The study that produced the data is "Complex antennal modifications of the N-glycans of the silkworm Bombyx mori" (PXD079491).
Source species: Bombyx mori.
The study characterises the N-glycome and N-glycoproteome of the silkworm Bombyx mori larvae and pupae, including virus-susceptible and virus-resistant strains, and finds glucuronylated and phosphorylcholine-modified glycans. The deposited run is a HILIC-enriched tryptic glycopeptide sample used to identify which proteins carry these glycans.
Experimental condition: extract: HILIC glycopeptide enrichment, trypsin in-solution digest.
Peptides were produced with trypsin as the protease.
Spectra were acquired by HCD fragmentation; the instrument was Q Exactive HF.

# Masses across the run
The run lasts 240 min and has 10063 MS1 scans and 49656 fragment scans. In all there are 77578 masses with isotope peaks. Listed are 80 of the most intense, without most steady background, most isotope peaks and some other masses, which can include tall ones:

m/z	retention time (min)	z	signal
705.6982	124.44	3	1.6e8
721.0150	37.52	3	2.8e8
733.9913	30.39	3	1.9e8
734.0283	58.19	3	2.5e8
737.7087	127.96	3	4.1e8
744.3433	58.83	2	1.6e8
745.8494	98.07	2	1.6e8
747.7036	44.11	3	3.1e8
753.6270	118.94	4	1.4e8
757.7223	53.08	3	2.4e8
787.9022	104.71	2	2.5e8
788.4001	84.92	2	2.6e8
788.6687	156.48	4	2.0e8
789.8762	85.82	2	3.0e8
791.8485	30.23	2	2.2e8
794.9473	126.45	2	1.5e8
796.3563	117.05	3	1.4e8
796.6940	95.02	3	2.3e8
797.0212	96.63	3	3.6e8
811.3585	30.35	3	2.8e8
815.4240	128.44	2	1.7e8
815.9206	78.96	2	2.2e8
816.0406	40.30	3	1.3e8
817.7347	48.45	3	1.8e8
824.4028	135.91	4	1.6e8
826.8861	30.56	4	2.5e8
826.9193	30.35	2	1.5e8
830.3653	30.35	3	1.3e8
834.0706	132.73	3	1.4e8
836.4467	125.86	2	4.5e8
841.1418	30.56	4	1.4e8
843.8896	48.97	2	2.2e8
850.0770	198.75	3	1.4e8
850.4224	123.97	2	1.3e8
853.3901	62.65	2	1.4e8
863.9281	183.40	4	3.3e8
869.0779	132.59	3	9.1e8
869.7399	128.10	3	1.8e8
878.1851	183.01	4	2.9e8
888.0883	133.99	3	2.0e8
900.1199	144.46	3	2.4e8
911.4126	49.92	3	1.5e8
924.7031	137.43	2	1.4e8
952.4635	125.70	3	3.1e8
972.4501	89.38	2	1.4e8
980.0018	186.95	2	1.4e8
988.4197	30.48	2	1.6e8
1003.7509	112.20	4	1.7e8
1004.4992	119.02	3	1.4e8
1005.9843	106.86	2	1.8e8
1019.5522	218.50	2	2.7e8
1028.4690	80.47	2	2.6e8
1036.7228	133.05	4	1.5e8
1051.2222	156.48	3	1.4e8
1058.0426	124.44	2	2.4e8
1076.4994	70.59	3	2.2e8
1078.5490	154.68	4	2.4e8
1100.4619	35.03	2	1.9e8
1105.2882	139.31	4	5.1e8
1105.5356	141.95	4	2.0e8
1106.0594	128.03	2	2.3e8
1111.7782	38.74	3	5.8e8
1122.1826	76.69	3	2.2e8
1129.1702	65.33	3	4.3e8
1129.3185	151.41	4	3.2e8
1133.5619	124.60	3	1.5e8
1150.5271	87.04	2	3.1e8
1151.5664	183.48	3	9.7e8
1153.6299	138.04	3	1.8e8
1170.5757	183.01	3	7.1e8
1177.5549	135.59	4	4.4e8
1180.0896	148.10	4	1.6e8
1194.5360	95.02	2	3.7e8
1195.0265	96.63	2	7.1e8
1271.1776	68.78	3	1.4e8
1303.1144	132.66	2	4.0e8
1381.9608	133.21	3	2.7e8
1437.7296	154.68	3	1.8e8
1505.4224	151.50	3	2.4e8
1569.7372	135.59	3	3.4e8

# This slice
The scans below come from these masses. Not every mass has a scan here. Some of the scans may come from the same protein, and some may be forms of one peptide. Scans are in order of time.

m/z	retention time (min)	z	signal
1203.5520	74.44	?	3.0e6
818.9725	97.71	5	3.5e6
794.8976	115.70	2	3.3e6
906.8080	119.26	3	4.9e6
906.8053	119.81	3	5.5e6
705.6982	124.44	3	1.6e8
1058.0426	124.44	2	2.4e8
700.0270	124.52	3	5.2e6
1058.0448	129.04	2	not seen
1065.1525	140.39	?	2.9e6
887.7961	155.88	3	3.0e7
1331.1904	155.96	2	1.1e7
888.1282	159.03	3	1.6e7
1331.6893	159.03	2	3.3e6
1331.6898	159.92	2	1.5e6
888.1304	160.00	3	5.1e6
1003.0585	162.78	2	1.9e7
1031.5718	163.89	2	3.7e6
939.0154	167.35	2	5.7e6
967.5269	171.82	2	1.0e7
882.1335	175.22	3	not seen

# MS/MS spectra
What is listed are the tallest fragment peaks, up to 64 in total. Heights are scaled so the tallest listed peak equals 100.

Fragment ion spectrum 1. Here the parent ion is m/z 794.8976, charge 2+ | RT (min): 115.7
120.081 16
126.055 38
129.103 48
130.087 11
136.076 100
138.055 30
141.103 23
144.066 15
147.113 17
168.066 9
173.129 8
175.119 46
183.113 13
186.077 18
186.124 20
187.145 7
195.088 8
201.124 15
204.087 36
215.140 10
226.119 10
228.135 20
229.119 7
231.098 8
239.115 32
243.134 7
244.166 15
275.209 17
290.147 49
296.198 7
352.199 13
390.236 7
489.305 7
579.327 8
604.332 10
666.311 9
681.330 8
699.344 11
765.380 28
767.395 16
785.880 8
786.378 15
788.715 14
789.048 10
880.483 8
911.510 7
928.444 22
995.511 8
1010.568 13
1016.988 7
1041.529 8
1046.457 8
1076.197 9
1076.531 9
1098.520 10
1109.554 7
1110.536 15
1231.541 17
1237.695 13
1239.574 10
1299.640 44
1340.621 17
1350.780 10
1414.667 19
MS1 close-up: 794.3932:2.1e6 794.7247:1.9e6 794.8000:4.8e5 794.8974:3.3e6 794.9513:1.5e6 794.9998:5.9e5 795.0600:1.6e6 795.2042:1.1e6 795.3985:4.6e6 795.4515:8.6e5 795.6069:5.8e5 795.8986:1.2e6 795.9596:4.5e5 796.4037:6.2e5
Suggested sequence: AGVLGQMEELRDDR
Confidence: 90%
Peak annotations:
y1 175.119
b3 228.135
y2 290.147
y11++ 681.330
b8 786.378
y8-NH3 1046.457
y10-NH3 1231.541
b12 1299.640
b13 1414.667

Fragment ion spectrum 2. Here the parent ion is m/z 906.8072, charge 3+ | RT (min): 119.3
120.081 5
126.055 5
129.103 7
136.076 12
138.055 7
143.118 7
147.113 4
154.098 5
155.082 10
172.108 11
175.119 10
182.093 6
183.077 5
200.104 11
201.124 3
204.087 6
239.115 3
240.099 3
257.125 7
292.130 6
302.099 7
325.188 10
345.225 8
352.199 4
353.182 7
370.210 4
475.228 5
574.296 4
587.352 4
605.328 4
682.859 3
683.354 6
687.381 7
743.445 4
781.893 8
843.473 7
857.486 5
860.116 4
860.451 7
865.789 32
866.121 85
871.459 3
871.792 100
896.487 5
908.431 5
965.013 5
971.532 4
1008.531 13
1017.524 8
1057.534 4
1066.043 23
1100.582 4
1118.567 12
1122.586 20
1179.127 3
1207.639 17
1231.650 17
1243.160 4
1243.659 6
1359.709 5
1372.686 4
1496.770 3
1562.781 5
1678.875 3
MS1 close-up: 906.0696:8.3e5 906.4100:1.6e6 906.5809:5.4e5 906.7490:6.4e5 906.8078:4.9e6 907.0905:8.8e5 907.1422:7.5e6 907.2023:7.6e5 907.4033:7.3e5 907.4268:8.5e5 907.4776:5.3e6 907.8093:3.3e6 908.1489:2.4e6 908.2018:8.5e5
Suggested sequence: unassigned

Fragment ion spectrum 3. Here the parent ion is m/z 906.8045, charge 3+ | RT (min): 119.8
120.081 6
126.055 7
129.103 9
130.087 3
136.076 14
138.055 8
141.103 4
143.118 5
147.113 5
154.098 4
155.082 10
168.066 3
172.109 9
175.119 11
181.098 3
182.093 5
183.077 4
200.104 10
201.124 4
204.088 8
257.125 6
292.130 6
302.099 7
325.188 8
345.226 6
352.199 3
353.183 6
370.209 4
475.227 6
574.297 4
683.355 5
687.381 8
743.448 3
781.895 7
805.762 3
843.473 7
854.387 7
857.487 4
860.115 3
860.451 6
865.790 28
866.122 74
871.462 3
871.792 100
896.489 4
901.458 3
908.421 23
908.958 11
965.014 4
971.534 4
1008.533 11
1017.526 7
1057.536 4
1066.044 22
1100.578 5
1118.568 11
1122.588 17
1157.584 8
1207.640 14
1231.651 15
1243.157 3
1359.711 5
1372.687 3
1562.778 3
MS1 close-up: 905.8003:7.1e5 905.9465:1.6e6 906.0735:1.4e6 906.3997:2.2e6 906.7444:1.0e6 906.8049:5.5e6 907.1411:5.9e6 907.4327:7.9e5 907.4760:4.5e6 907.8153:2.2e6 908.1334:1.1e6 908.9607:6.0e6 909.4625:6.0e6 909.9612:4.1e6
Suggested sequence: no reliable match

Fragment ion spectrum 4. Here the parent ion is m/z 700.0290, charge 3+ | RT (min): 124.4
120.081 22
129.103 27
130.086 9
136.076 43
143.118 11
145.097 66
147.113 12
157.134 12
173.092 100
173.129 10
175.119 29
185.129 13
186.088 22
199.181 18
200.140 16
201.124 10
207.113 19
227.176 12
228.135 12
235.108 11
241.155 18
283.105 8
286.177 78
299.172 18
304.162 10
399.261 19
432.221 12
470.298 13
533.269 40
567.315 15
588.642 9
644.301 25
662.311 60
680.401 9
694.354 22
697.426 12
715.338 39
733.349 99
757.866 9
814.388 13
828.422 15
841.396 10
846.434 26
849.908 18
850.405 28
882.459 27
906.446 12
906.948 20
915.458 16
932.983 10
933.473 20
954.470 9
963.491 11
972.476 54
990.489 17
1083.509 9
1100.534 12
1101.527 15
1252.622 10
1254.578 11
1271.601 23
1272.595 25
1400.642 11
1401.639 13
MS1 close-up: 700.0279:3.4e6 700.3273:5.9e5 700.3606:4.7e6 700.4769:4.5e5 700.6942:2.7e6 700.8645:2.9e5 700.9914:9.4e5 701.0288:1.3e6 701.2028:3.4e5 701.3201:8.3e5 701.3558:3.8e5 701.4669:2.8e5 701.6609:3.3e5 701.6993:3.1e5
Suggested sequence: TALLANLEGN(-nh3)QGSLAETQER
Confidence: 40%
Not ruled out: TALLANLEGNQ(-nh3)GSLAETQER, probability 30%
Peak annotations for the first candidate:
a2 145.097
internal AL-CO 157.134
b2 173.092
internal SL-CO 173.129
y1 175.119
internal AL 185.129
internal AN 186.088
internal LL-CO 199.181
internal NL-CO 200.140
internal SL 201.124
internal LL 227.176
internal NL 228.135
internal GN(-nh3)Q 283.105
b3 286.177
internal LAN 299.172
y2 304.162
b4 399.261
y3 432.221
b5 470.298
y4 533.269
b6-NH3 567.315
y5-H2O 644.301
y5 662.311
b7-NH3 680.401
b7 697.426
y6-H2O 715.338
y6 733.349
y14++ 757.866
y7-H2O 828.422
y16-H2O++ 841.396
y7 846.434
y16++ 850.405
y17++ 906.948
y8-H2O 915.458
y8 933.473
y18++ 963.491
y9-H2O 972.476
y9 990.489
y10-H2O 1100.534
y10-NH3 1101.527
b13 1252.622
y12-H2O 1254.578
y12 1272.595
y13 1401.639

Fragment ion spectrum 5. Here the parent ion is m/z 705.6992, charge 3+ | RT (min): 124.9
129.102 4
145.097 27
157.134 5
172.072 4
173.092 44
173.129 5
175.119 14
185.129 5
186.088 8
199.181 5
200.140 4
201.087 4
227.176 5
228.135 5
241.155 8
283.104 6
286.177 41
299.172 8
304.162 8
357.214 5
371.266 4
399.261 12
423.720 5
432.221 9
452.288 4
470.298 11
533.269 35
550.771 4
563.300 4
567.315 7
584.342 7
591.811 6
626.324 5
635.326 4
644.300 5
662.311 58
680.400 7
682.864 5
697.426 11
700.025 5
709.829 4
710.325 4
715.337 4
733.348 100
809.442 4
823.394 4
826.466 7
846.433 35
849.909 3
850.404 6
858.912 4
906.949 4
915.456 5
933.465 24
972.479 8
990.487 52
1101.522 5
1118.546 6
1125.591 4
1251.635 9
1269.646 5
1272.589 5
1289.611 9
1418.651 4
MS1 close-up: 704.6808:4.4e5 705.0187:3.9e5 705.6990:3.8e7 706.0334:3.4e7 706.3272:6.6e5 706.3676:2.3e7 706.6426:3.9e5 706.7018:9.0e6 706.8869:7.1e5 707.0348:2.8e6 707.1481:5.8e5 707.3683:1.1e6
Suggested sequence: TALLANLEGNQGSLAETQER
Confidence: 99%
Peak annotations:
a2 145.097
internal AL-CO 157.134
internal GN 172.072
b2 173.092
y1 175.119
internal AL 185.129
internal AN 186.088
internal LL-CO 199.181
internal NL-CO 200.140
internal AE 201.087
internal LL 227.176
internal NL 228.135
b3 286.177
internal LAN 299.172
y2 304.162
a4 371.266
b4 399.261
y7++ 423.720
y3 432.221
b5-H2O 452.288
b5 470.298
y4 533.269
y10-H2O++ 550.771
b6-NH3 567.315
b6 584.342
y5-H2O 644.300
y5 662.311
b7-NH3 680.400
b7 697.426
p-NH3+++ 700.025
y13++ 709.829
y13++ M+1 710.325
y6-H2O 715.337
y6 733.348
b8-NH3 809.442
y15++ 823.394
b8 826.466
y7 846.433
y16-H2O++ 849.909
y16-NH3++ 850.404
y16++ 858.912
y17-NH3++ 906.949
y17++ 915.456
y8 933.465
y9-H2O 972.479
y9 990.487
y10-NH3 1101.522
y10 1118.546
b11 1125.591
b13-H2O 1251.635
b13 1269.646
y12-NH3 1272.589
y12 1289.611
y13 1418.651

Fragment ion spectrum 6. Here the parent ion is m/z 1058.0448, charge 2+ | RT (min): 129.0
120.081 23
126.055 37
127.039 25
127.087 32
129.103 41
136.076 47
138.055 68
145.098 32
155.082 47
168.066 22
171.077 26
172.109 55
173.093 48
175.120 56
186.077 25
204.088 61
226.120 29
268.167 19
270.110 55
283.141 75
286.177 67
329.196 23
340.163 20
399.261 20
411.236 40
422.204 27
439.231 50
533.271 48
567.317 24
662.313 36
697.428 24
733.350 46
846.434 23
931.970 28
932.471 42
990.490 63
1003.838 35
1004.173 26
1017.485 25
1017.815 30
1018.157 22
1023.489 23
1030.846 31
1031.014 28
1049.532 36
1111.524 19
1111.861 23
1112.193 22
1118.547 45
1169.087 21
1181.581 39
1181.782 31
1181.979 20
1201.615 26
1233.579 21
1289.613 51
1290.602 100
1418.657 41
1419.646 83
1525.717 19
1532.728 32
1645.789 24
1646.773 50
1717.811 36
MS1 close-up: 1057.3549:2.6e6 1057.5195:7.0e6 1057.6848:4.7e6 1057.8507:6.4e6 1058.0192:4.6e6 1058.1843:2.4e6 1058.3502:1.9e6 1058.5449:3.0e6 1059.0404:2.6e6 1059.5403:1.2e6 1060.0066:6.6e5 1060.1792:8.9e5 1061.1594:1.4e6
The same neutral mass as scan 5, at another charge, but 4 min later. Shared peaks include scan 5's y4, y5, y6, y7, y9, y10, y12 and y13.
Suggested sequence: TALLANLEGNQGSLAETQER
Confidence: 99%
Peak annotations:
a2 145.098
b2-H2O 155.082
b2 173.093
y1 175.120
b3-H2O 268.167
b3 286.177
b4 399.261
y4 533.271
b6-NH3 567.317
y5 662.313
b7 697.428
y6 733.350
y7 846.434
y9 990.490
p-NH3++ 1049.532
y10 1118.547
y12 1289.613
y13 1418.657
y15 1645.789

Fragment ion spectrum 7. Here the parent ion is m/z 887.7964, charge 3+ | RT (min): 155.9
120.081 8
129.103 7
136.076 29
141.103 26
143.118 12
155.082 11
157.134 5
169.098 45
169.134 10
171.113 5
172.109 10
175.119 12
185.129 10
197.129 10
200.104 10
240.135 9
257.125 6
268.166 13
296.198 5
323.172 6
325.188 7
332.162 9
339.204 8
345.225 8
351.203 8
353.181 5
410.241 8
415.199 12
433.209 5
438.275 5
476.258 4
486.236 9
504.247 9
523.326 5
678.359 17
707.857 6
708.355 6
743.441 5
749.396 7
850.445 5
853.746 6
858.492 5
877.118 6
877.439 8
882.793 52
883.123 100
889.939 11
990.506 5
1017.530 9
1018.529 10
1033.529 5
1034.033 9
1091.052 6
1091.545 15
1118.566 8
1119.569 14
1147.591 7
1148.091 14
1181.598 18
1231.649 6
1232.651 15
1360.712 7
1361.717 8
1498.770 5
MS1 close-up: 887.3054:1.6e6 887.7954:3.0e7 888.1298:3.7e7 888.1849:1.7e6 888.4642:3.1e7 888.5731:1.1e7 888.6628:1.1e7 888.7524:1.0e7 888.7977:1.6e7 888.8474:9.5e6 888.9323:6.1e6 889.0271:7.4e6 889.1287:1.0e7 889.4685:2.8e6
Suggested sequence: QAGLIDSHLVMHQLTC(cam)NGVLEGIR
Confidence: 90%
Peak annotations:
a2 172.109
y1 175.119
b2 200.104
b3 257.125
y3 345.225
b4-NH3 353.181
y7 743.441
y10 1118.566
b11-H2O 1147.591
y11 1231.649

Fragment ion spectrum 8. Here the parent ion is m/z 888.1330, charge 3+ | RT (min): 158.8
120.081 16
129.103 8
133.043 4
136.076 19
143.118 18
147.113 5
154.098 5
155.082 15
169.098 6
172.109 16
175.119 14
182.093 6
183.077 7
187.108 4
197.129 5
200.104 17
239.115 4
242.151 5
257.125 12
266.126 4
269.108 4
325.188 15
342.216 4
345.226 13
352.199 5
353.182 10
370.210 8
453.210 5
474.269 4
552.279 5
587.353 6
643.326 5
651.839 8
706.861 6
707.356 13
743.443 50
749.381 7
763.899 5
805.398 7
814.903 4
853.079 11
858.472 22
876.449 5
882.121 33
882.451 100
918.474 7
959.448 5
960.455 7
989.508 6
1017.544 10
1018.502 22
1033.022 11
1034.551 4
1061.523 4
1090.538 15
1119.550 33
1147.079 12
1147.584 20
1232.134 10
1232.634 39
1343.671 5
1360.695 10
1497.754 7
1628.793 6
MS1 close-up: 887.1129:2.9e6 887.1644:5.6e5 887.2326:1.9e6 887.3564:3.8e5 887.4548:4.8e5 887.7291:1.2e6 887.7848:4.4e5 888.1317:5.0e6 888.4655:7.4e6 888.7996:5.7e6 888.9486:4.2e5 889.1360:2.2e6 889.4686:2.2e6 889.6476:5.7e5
Compared with scan 7, this peptide measures about 1.01 Da heavier. Shared peaks include scan 7's b2, b3, y1, y3 and y7. Moved by the same mass: that scan's y11 to 1232.634.
Suggested sequence: QAGLIDSHLVMHQLTC(cam)N(deam)GVLEGIR
Confidence: 99%
Peak annotations:
Imm-C(cam) 133.043
a2 172.109
y1 175.119
b2-H2O 182.093
b2-NH3 183.077
b2 200.104
b3-H2O 239.115
internal QL 242.151
b3 257.125
internal HQ 266.126
internal MH 269.108
a4 342.216
y3 345.226
b4-H2O 352.199
b4-NH3 353.182
b4 370.210
internal IDSH 453.210
y4 474.269
y5 587.353
b12-NH3++ 643.326
b12++ 651.839
b13-H2O++ 706.861
b13-NH3++ 707.356
y7 743.443
y13++ 749.381
b14-NH3++ 763.899
y14++ 814.903
y8 858.472
p-H2O+++ 882.121
p-NH3+++ 882.451
b9-NH3 918.474
b17++ 960.455
y17++ 989.508
b10-NH3 1017.544
y9 1018.502
y18++ 1033.022
y19++ 1090.538
y10 1119.550
y20++ 1147.079
y20++ M+1 1147.584
y22++ 1232.134
y11 1232.634
y12-NH3 1343.671
y12 1360.695
y13 1497.754
y14 1628.793

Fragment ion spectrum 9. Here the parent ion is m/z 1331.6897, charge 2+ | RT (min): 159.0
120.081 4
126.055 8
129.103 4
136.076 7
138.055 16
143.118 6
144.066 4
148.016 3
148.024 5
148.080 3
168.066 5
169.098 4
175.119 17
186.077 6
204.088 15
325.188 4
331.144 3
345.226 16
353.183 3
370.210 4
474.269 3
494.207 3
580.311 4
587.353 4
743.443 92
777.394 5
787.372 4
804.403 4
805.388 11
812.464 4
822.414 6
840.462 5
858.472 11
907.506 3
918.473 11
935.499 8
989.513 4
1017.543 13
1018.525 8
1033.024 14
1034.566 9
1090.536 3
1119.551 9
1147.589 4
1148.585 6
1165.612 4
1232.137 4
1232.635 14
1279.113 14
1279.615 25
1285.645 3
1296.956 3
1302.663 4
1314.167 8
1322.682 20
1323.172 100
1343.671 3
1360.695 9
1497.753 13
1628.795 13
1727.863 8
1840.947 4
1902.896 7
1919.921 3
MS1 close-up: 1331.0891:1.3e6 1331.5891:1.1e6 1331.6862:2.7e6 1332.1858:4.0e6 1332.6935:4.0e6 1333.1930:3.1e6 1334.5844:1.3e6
The same neutral mass as scan 8, at another charge and at about the same time. Shared peaks include that scan's y11, y12, y13, y14, y17++, y18++, y19++ and y22++.
Suggested sequence: QAGLIDSHLVMHQLTC(cam)N(deam)GVLEGIR
Confidence: 99%
Peak annotations:
y1 175.119
y3 345.226
b4-NH3 353.183
b4 370.210
y4 474.269
b6-H2O 580.311
y5 587.353
y7 743.443
b8-H2O 804.403
b8-NH3 805.388
b8 822.414
y8-H2O 840.462
y8 858.472
a9 907.506
b9-NH3 918.473
b9 935.499
y17++ 989.513
b10-NH3 1017.543
y18++ 1033.024
b10 1034.566
y19++ 1090.536
y10 1119.551
b11-H2O 1147.589
b11-NH3 1148.585
b11 1165.612
y22++ 1232.137
y11 1232.635
b12-NH3 1285.645
b12 1302.663
p-H2O++ 1322.682
p-NH3++ 1323.172
y12-NH3 1343.671
y12 1360.695
y13 1497.753
y14 1628.795
y15 1727.863
y16 1840.947
b17-NH3 1902.896
b17 1919.921

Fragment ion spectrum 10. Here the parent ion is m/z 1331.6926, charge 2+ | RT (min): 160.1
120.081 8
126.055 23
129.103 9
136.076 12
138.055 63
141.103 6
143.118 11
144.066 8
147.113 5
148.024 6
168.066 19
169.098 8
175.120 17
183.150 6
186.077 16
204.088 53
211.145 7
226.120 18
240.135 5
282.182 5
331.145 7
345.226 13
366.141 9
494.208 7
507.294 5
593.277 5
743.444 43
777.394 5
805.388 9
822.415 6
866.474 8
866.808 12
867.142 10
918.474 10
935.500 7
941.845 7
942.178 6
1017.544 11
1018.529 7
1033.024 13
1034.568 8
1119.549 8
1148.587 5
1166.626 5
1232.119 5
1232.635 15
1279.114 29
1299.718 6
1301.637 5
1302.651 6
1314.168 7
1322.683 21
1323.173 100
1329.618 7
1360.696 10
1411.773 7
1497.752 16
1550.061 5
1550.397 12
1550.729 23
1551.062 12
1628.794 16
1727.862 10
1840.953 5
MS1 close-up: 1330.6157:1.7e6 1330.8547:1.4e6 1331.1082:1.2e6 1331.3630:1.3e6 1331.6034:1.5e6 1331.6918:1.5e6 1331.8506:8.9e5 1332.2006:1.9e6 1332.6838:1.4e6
The same precursor as scan 9. The peaks in common include that scan's y10, y11, y12, y13, y14, y15, y16 and y18++.
Suggested sequence: QAGLIDSHLVMHQLTC(cam)N(deam)GVLEGIR
Confidence: 98%
Peak annotations:
y1 175.120
y3 345.226
y7 743.444
b8-NH3 805.388
b8 822.415
b9-NH3 918.474
b9 935.500
b10-NH3 1017.544
y18++ 1033.024
b10 1034.568
y10 1119.549
b11-NH3 1148.587
y11 1232.635
p-H2O++ 1322.683
p-NH3++ 1323.173
y12 1360.696
y13 1497.752
y14 1628.794
y15 1727.862
y16 1840.953

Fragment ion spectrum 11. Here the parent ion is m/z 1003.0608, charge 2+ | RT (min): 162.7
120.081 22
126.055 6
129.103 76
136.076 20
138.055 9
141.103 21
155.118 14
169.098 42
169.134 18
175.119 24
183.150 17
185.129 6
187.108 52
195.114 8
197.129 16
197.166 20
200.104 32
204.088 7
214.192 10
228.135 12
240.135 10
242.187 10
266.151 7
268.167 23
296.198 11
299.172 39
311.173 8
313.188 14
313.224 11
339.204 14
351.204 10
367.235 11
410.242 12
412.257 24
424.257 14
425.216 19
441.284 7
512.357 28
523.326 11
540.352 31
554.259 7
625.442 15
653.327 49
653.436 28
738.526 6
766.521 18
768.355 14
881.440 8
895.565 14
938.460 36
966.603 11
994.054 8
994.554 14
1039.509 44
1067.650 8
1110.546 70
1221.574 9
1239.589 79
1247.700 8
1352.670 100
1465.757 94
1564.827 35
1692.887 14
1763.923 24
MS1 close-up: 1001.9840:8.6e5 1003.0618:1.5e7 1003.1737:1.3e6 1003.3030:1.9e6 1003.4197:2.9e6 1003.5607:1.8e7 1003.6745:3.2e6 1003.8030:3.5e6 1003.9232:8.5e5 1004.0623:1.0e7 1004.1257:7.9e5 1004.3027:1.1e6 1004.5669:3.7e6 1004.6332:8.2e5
Suggested sequence: KIAQVILEATGLDVESYR
Confidence: 99%
Peak annotations:
Imm-Y 136.076
y1 175.119
internal IA 185.129
internal AQ 200.104
a2 214.192
internal QV 228.135
b2 242.187
b3-NH3 296.198
internal AQV 299.172
internal IAQ 313.188
b3 313.224
internal IAQV 412.257
b4-NH3 424.257
y3 425.216
b4 441.284
a5 512.357
b5-NH3 523.326
b5 540.352
y4 554.259
a6 625.442
y5 653.327
b6 653.436
a7 738.526
b7 766.521
y6 768.355
y7 881.440
b8 895.565
y8 938.460
b9 966.603
p-H2O++ 994.054
p-H2O++ M+1 994.554
y9 1039.509
b10 1067.650
y10 1110.546
y11-H2O 1221.574
y11 1239.589
y12 1352.670
y13 1465.757
y14 1564.827
y15 1692.887
y16 1763.923

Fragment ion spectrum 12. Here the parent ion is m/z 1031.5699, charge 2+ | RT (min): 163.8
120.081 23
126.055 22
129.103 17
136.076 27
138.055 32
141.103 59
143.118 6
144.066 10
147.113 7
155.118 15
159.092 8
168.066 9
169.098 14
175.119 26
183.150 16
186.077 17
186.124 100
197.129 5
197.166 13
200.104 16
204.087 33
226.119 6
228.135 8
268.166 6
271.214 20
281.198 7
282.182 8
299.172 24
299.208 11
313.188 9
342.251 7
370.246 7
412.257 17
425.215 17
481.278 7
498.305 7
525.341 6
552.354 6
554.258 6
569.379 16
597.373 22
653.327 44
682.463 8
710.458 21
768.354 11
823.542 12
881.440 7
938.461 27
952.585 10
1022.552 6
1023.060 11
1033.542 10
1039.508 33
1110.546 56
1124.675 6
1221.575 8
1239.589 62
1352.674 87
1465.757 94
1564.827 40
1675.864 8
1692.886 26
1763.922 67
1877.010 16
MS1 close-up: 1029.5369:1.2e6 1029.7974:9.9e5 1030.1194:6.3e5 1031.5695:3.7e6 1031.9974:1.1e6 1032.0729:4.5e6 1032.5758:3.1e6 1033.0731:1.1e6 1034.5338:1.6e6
Compared with scan 11, the neutral mass is about 57.02 Da heavier. Recurring here: scan 11's y9, y10, y11, y12, y13, y14, y15 and y16. Moved by the same mass: that scan's b2 to 299.208, b3 to 370.246, b4 to 498.305, b5 to 597.373, b6 to 710.458.
Suggested sequence: (cam)-KIAQVILEATGLDVESYR
Confidence: 90%
Peak annotations:
Imm-Y 136.076
y1 175.119
b1 186.124
internal AQ 200.104
internal QV 228.135
a2 271.214
b2-H2O 281.198
b2-NH3 282.182
internal AQV 299.172
b2 299.208
internal IAQ 313.188
a3 342.251
b3 370.246
internal IAQV 412.257
y3 425.215
b4-NH3 481.278
b4 498.305
y4 554.258
a5 569.379
b5 597.373
y5 653.327
a6 682.463
b6 710.458
y6 768.354
b7 823.542
y7 881.440
y8 938.461
b8 952.585
p-H2O++ 1022.552
p-NH3++ 1023.060
y9 1039.508
y10 1110.546
b10 1124.675
y11-H2O 1221.575
y11 1239.589
y12 1352.674
y13 1465.757
y14 1564.827
y15-NH3 1675.864
y15 1692.886
y16 1763.922
y17 1877.010

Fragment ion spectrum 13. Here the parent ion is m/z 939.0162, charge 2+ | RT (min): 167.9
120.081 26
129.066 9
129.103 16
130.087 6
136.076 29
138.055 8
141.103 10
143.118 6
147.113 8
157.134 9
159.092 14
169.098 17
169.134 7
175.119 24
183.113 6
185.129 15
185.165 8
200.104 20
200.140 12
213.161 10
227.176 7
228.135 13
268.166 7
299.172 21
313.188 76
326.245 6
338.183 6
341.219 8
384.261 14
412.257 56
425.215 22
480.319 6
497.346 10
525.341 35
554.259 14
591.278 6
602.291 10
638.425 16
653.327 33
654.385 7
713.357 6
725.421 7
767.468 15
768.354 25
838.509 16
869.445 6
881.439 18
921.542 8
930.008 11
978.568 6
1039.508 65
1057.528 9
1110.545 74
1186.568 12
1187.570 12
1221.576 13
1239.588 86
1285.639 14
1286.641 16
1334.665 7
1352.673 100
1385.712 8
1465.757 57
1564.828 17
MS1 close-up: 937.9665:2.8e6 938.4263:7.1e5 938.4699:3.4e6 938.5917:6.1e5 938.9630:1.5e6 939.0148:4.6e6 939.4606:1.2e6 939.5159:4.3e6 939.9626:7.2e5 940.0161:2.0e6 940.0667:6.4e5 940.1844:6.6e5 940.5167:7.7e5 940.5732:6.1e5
Compared with scan 11, the neutral mass is about 128.09 Da lighter. Recurring here: that scan's y6, y7, y9, y10, y11, y12, y13 and y14. Shifted by that mass: scan 11's b3 to 185.129 (b2 here), b4 to 313.188 (b3 here), b5 to 412.257 (b4 here), b6 to 525.341 (b5 here), b7 to 638.425 (b6 here).
Suggested sequence: IAQVILEATGLDVESYR
Confidence: 99%
Peak annotations:
Imm-Y 136.076
a2 157.134
y1 175.119
b2 185.129
internal VI-CO 185.165
internal AQ 200.104
internal QV-CO 200.140
internal VI 213.161
internal IL 227.176
internal QV 228.135
internal AQV 299.172
b3 313.188
internal VIL 326.245
y2 338.183
internal QVI 341.219
a4 384.261
b4 412.257
y3 425.215
a5 497.346
b5 525.341
y4 554.259
b6 638.425
y5 653.327
b7 767.468
y6 768.354
b8 838.509
y7 881.439
b9-H2O 921.542
p-H2O++ 930.008
b10-H2O 978.568
y9 1039.508
y10 1110.545
y11-H2O 1221.576
y11 1239.588
y12-H2O 1334.665
y12 1352.673
y13 1465.757
y14 1564.828

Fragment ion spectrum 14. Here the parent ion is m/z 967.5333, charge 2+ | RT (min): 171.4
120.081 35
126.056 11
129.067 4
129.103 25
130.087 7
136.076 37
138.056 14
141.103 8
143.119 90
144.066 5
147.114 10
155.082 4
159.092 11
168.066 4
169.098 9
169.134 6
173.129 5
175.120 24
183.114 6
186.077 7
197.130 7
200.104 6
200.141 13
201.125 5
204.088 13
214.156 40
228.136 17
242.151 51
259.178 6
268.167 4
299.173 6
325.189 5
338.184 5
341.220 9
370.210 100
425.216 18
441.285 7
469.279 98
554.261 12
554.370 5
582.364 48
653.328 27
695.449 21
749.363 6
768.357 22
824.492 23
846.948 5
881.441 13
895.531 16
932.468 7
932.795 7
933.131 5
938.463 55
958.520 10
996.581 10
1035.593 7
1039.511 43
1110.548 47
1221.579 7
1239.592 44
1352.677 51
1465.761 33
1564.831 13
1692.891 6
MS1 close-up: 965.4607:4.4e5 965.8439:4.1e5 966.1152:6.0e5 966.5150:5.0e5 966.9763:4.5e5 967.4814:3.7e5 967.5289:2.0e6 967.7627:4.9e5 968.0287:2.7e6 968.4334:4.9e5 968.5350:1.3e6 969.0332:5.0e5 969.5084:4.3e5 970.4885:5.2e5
Relative to scan 13, this peptide measures about 57.03 Da heavier. The peaks in common include scan 13's y6, y7, y9, y10, y11, y12, y13 and y14. Moved by the same mass: scan 13's b4 to 469.279, b5 to 582.364, b6 to 695.449, b7 to 824.492, b8 to 895.531.
Suggested sequence: (cam)-IAQVILEATGLDVESYR
Confidence: 70%
Peak annotations:
Imm-Y 136.076
a1 143.119
y1 175.120
internal AQ 200.104
internal QV-CO 200.141
a2 214.156
internal QV 228.136
b2 242.151
internal AQV 299.173
y2 338.184
internal QVI 341.220
b3 370.210
y3 425.216
a4 441.285
b4 469.279
y4 554.261
a5 554.370
b5 582.364
y5 653.328
b6 695.449
y6 768.357
b7 824.492
y15++ 846.948
y7 881.441
b8 895.531
y8 938.463
p-H2O++ 958.520
b9 996.581
b10-H2O 1035.593
y9 1039.511
y10 1110.548
y11-H2O 1221.579
y11 1239.592
y12 1352.677
y13 1465.761
y14 1564.831
y15 1692.891

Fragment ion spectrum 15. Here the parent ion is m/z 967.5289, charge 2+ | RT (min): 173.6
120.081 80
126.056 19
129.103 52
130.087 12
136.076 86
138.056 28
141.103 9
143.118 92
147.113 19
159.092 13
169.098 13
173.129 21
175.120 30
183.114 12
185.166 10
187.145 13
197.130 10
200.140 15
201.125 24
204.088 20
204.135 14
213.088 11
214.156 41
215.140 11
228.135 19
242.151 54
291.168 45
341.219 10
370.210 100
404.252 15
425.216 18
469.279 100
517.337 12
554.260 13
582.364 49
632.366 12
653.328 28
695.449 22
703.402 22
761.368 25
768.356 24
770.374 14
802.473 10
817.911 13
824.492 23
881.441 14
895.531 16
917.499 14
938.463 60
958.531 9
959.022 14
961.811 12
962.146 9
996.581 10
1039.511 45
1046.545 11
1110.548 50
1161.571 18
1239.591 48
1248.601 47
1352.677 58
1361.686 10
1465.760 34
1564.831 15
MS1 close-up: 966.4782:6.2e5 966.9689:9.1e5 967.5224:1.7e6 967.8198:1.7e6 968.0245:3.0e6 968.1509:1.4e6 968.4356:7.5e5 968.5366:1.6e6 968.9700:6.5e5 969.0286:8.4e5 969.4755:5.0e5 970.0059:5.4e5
Against scan 13, the neutral mass is about 57.03 Da heavier. The peaks in common include that scan's y6, y7, y9, y10, y11, y12, y13 and y14. Shifted by that mass: that scan's b2 to 242.151, b3 to 370.210, b4 to 469.279, b5 to 582.364, b6 to 695.449.
Suggested sequence: (cam)-IAQVILEATGLDVESYR
Confidence: 70%
Peak annotations:
Imm-Y 136.076
a1 143.118
y1 175.120
internal QV-CO 200.140
a2 214.156
internal QV 228.135
b2 242.151
internal QVI 341.219
b3 370.210
y3 425.216
b4 469.279
y4 554.260
b5 582.364
y5 653.328
b6 695.449
y6 768.356
b7 824.492
y7 881.441
b8 895.531
y8 938.463
b9 996.581
y9 1039.511
y10 1110.548
y11 1239.591
y12 1352.677
y13 1465.760
y14 1564.831

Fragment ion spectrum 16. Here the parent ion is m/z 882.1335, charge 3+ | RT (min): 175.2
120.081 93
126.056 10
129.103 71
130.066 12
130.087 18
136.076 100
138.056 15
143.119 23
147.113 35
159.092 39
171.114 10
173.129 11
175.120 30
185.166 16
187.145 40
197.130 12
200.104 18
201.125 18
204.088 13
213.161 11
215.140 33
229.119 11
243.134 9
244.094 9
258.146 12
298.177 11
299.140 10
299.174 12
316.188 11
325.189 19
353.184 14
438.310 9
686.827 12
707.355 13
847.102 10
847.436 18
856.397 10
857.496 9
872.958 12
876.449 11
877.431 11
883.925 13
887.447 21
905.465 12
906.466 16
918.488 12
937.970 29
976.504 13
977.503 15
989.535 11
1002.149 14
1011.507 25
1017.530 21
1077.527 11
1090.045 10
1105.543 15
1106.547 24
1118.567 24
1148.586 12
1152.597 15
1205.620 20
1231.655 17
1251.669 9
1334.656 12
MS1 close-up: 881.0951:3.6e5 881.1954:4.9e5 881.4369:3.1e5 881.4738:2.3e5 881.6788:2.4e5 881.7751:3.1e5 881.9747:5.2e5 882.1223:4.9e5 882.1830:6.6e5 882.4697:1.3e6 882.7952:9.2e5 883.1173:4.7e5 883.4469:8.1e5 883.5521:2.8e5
Against scan 7, the neutral mass is about 16.99 Da lighter. Recurring here: that scan's y1, y10 and y11.
Suggested sequence: (pyro)-QAGLIDSHLVMHQLTC(cam)NGVLEGIR
Confidence: 90%
Peak annotations:
y1 175.120
a4 325.189
b4 353.184
b13++ 707.355
y8 857.496
p-NH3+++ 876.449
b10 1017.530
b20-NH3++ 1077.527
y19++ 1090.045
y10 1118.567
b11 1148.586
y11 1231.655

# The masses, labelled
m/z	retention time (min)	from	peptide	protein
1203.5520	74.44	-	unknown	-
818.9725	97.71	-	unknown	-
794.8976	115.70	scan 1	AGVLGQMEELRDDR	Myosin heavy chain, muscle (A0A8R2QYX1)
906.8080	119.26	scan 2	unknown	-
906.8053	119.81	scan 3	unknown	-
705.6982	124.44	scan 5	TALLANLEGNQGSLAETQER	Myosin heavy chain, muscle (A0A8R2QYX1)
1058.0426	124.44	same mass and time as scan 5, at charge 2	TALLANLEGNQGSLAETQER	Myosin heavy chain, muscle (A0A8R2QYX1)
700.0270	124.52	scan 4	TALLANLEGN(-nh3)QGSLAETQER (only a guess)	Myosin heavy chain, muscle (A0A8R2QYX1), if the peptide is right
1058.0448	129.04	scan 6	TALLANLEGNQGSLAETQER	Myosin heavy chain, muscle (A0A8R2QYX1)
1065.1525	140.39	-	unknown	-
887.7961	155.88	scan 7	QAGLIDSHLVMHQLTC(cam)NGVLEGIR	Myosin heavy chain, muscle (A0A8R2QYX1)
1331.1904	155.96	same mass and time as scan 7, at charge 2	QAGLIDSHLVMHQLTC(cam)NGVLEGIR	Myosin heavy chain, muscle (A0A8R2QYX1)
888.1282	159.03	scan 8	QAGLIDSHLVMHQLTC(cam)N(deam)GVLEGIR	Myosin heavy chain, muscle (A0A8R2QYX1)
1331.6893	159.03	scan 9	QAGLIDSHLVMHQLTC(cam)N(deam)GVLEGIR	Myosin heavy chain, muscle (A0A8R2QYX1)
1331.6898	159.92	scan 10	QAGLIDSHLVMHQLTC(cam)N(deam)GVLEGIR	Myosin heavy chain, muscle (A0A8R2QYX1)
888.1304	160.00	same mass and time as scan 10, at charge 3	QAGLIDSHLVMHQLTC(cam)N(deam)GVLEGIR	Myosin heavy chain, muscle (A0A8R2QYX1)
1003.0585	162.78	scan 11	KIAQVILEATGLDVESYR	Myosin heavy chain, muscle (A0A8R2QYX1)
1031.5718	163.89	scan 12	(cam)-KIAQVILEATGLDVESYR	Myosin heavy chain, muscle (A0A8R2QYX1)
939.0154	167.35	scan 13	IAQVILEATGLDVESYR	Myosin heavy chain, muscle (A0A8R2QYX1)
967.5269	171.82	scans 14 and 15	(cam)-IAQVILEATGLDVESYR (uncertain)	Myosin heavy chain, muscle (A0A8R2QYX1), if the peptide is right
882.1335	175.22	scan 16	(pyro)-QAGLIDSHLVMHQLTC(cam)NGVLEGIR	Myosin heavy chain, muscle (A0A8R2QYX1)

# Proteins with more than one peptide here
- Scans 1, 5, 6, 7, 8, 9, 10, 11, 12, 13 and 16: 5 peptides of Myosin heavy chain, muscle (A0A8R2QYX1). These scans cover residues 687-710, 745-762, 772-785 and 890-909 of its 1967 residues. Scans 4, 14 and 15 may belong here too.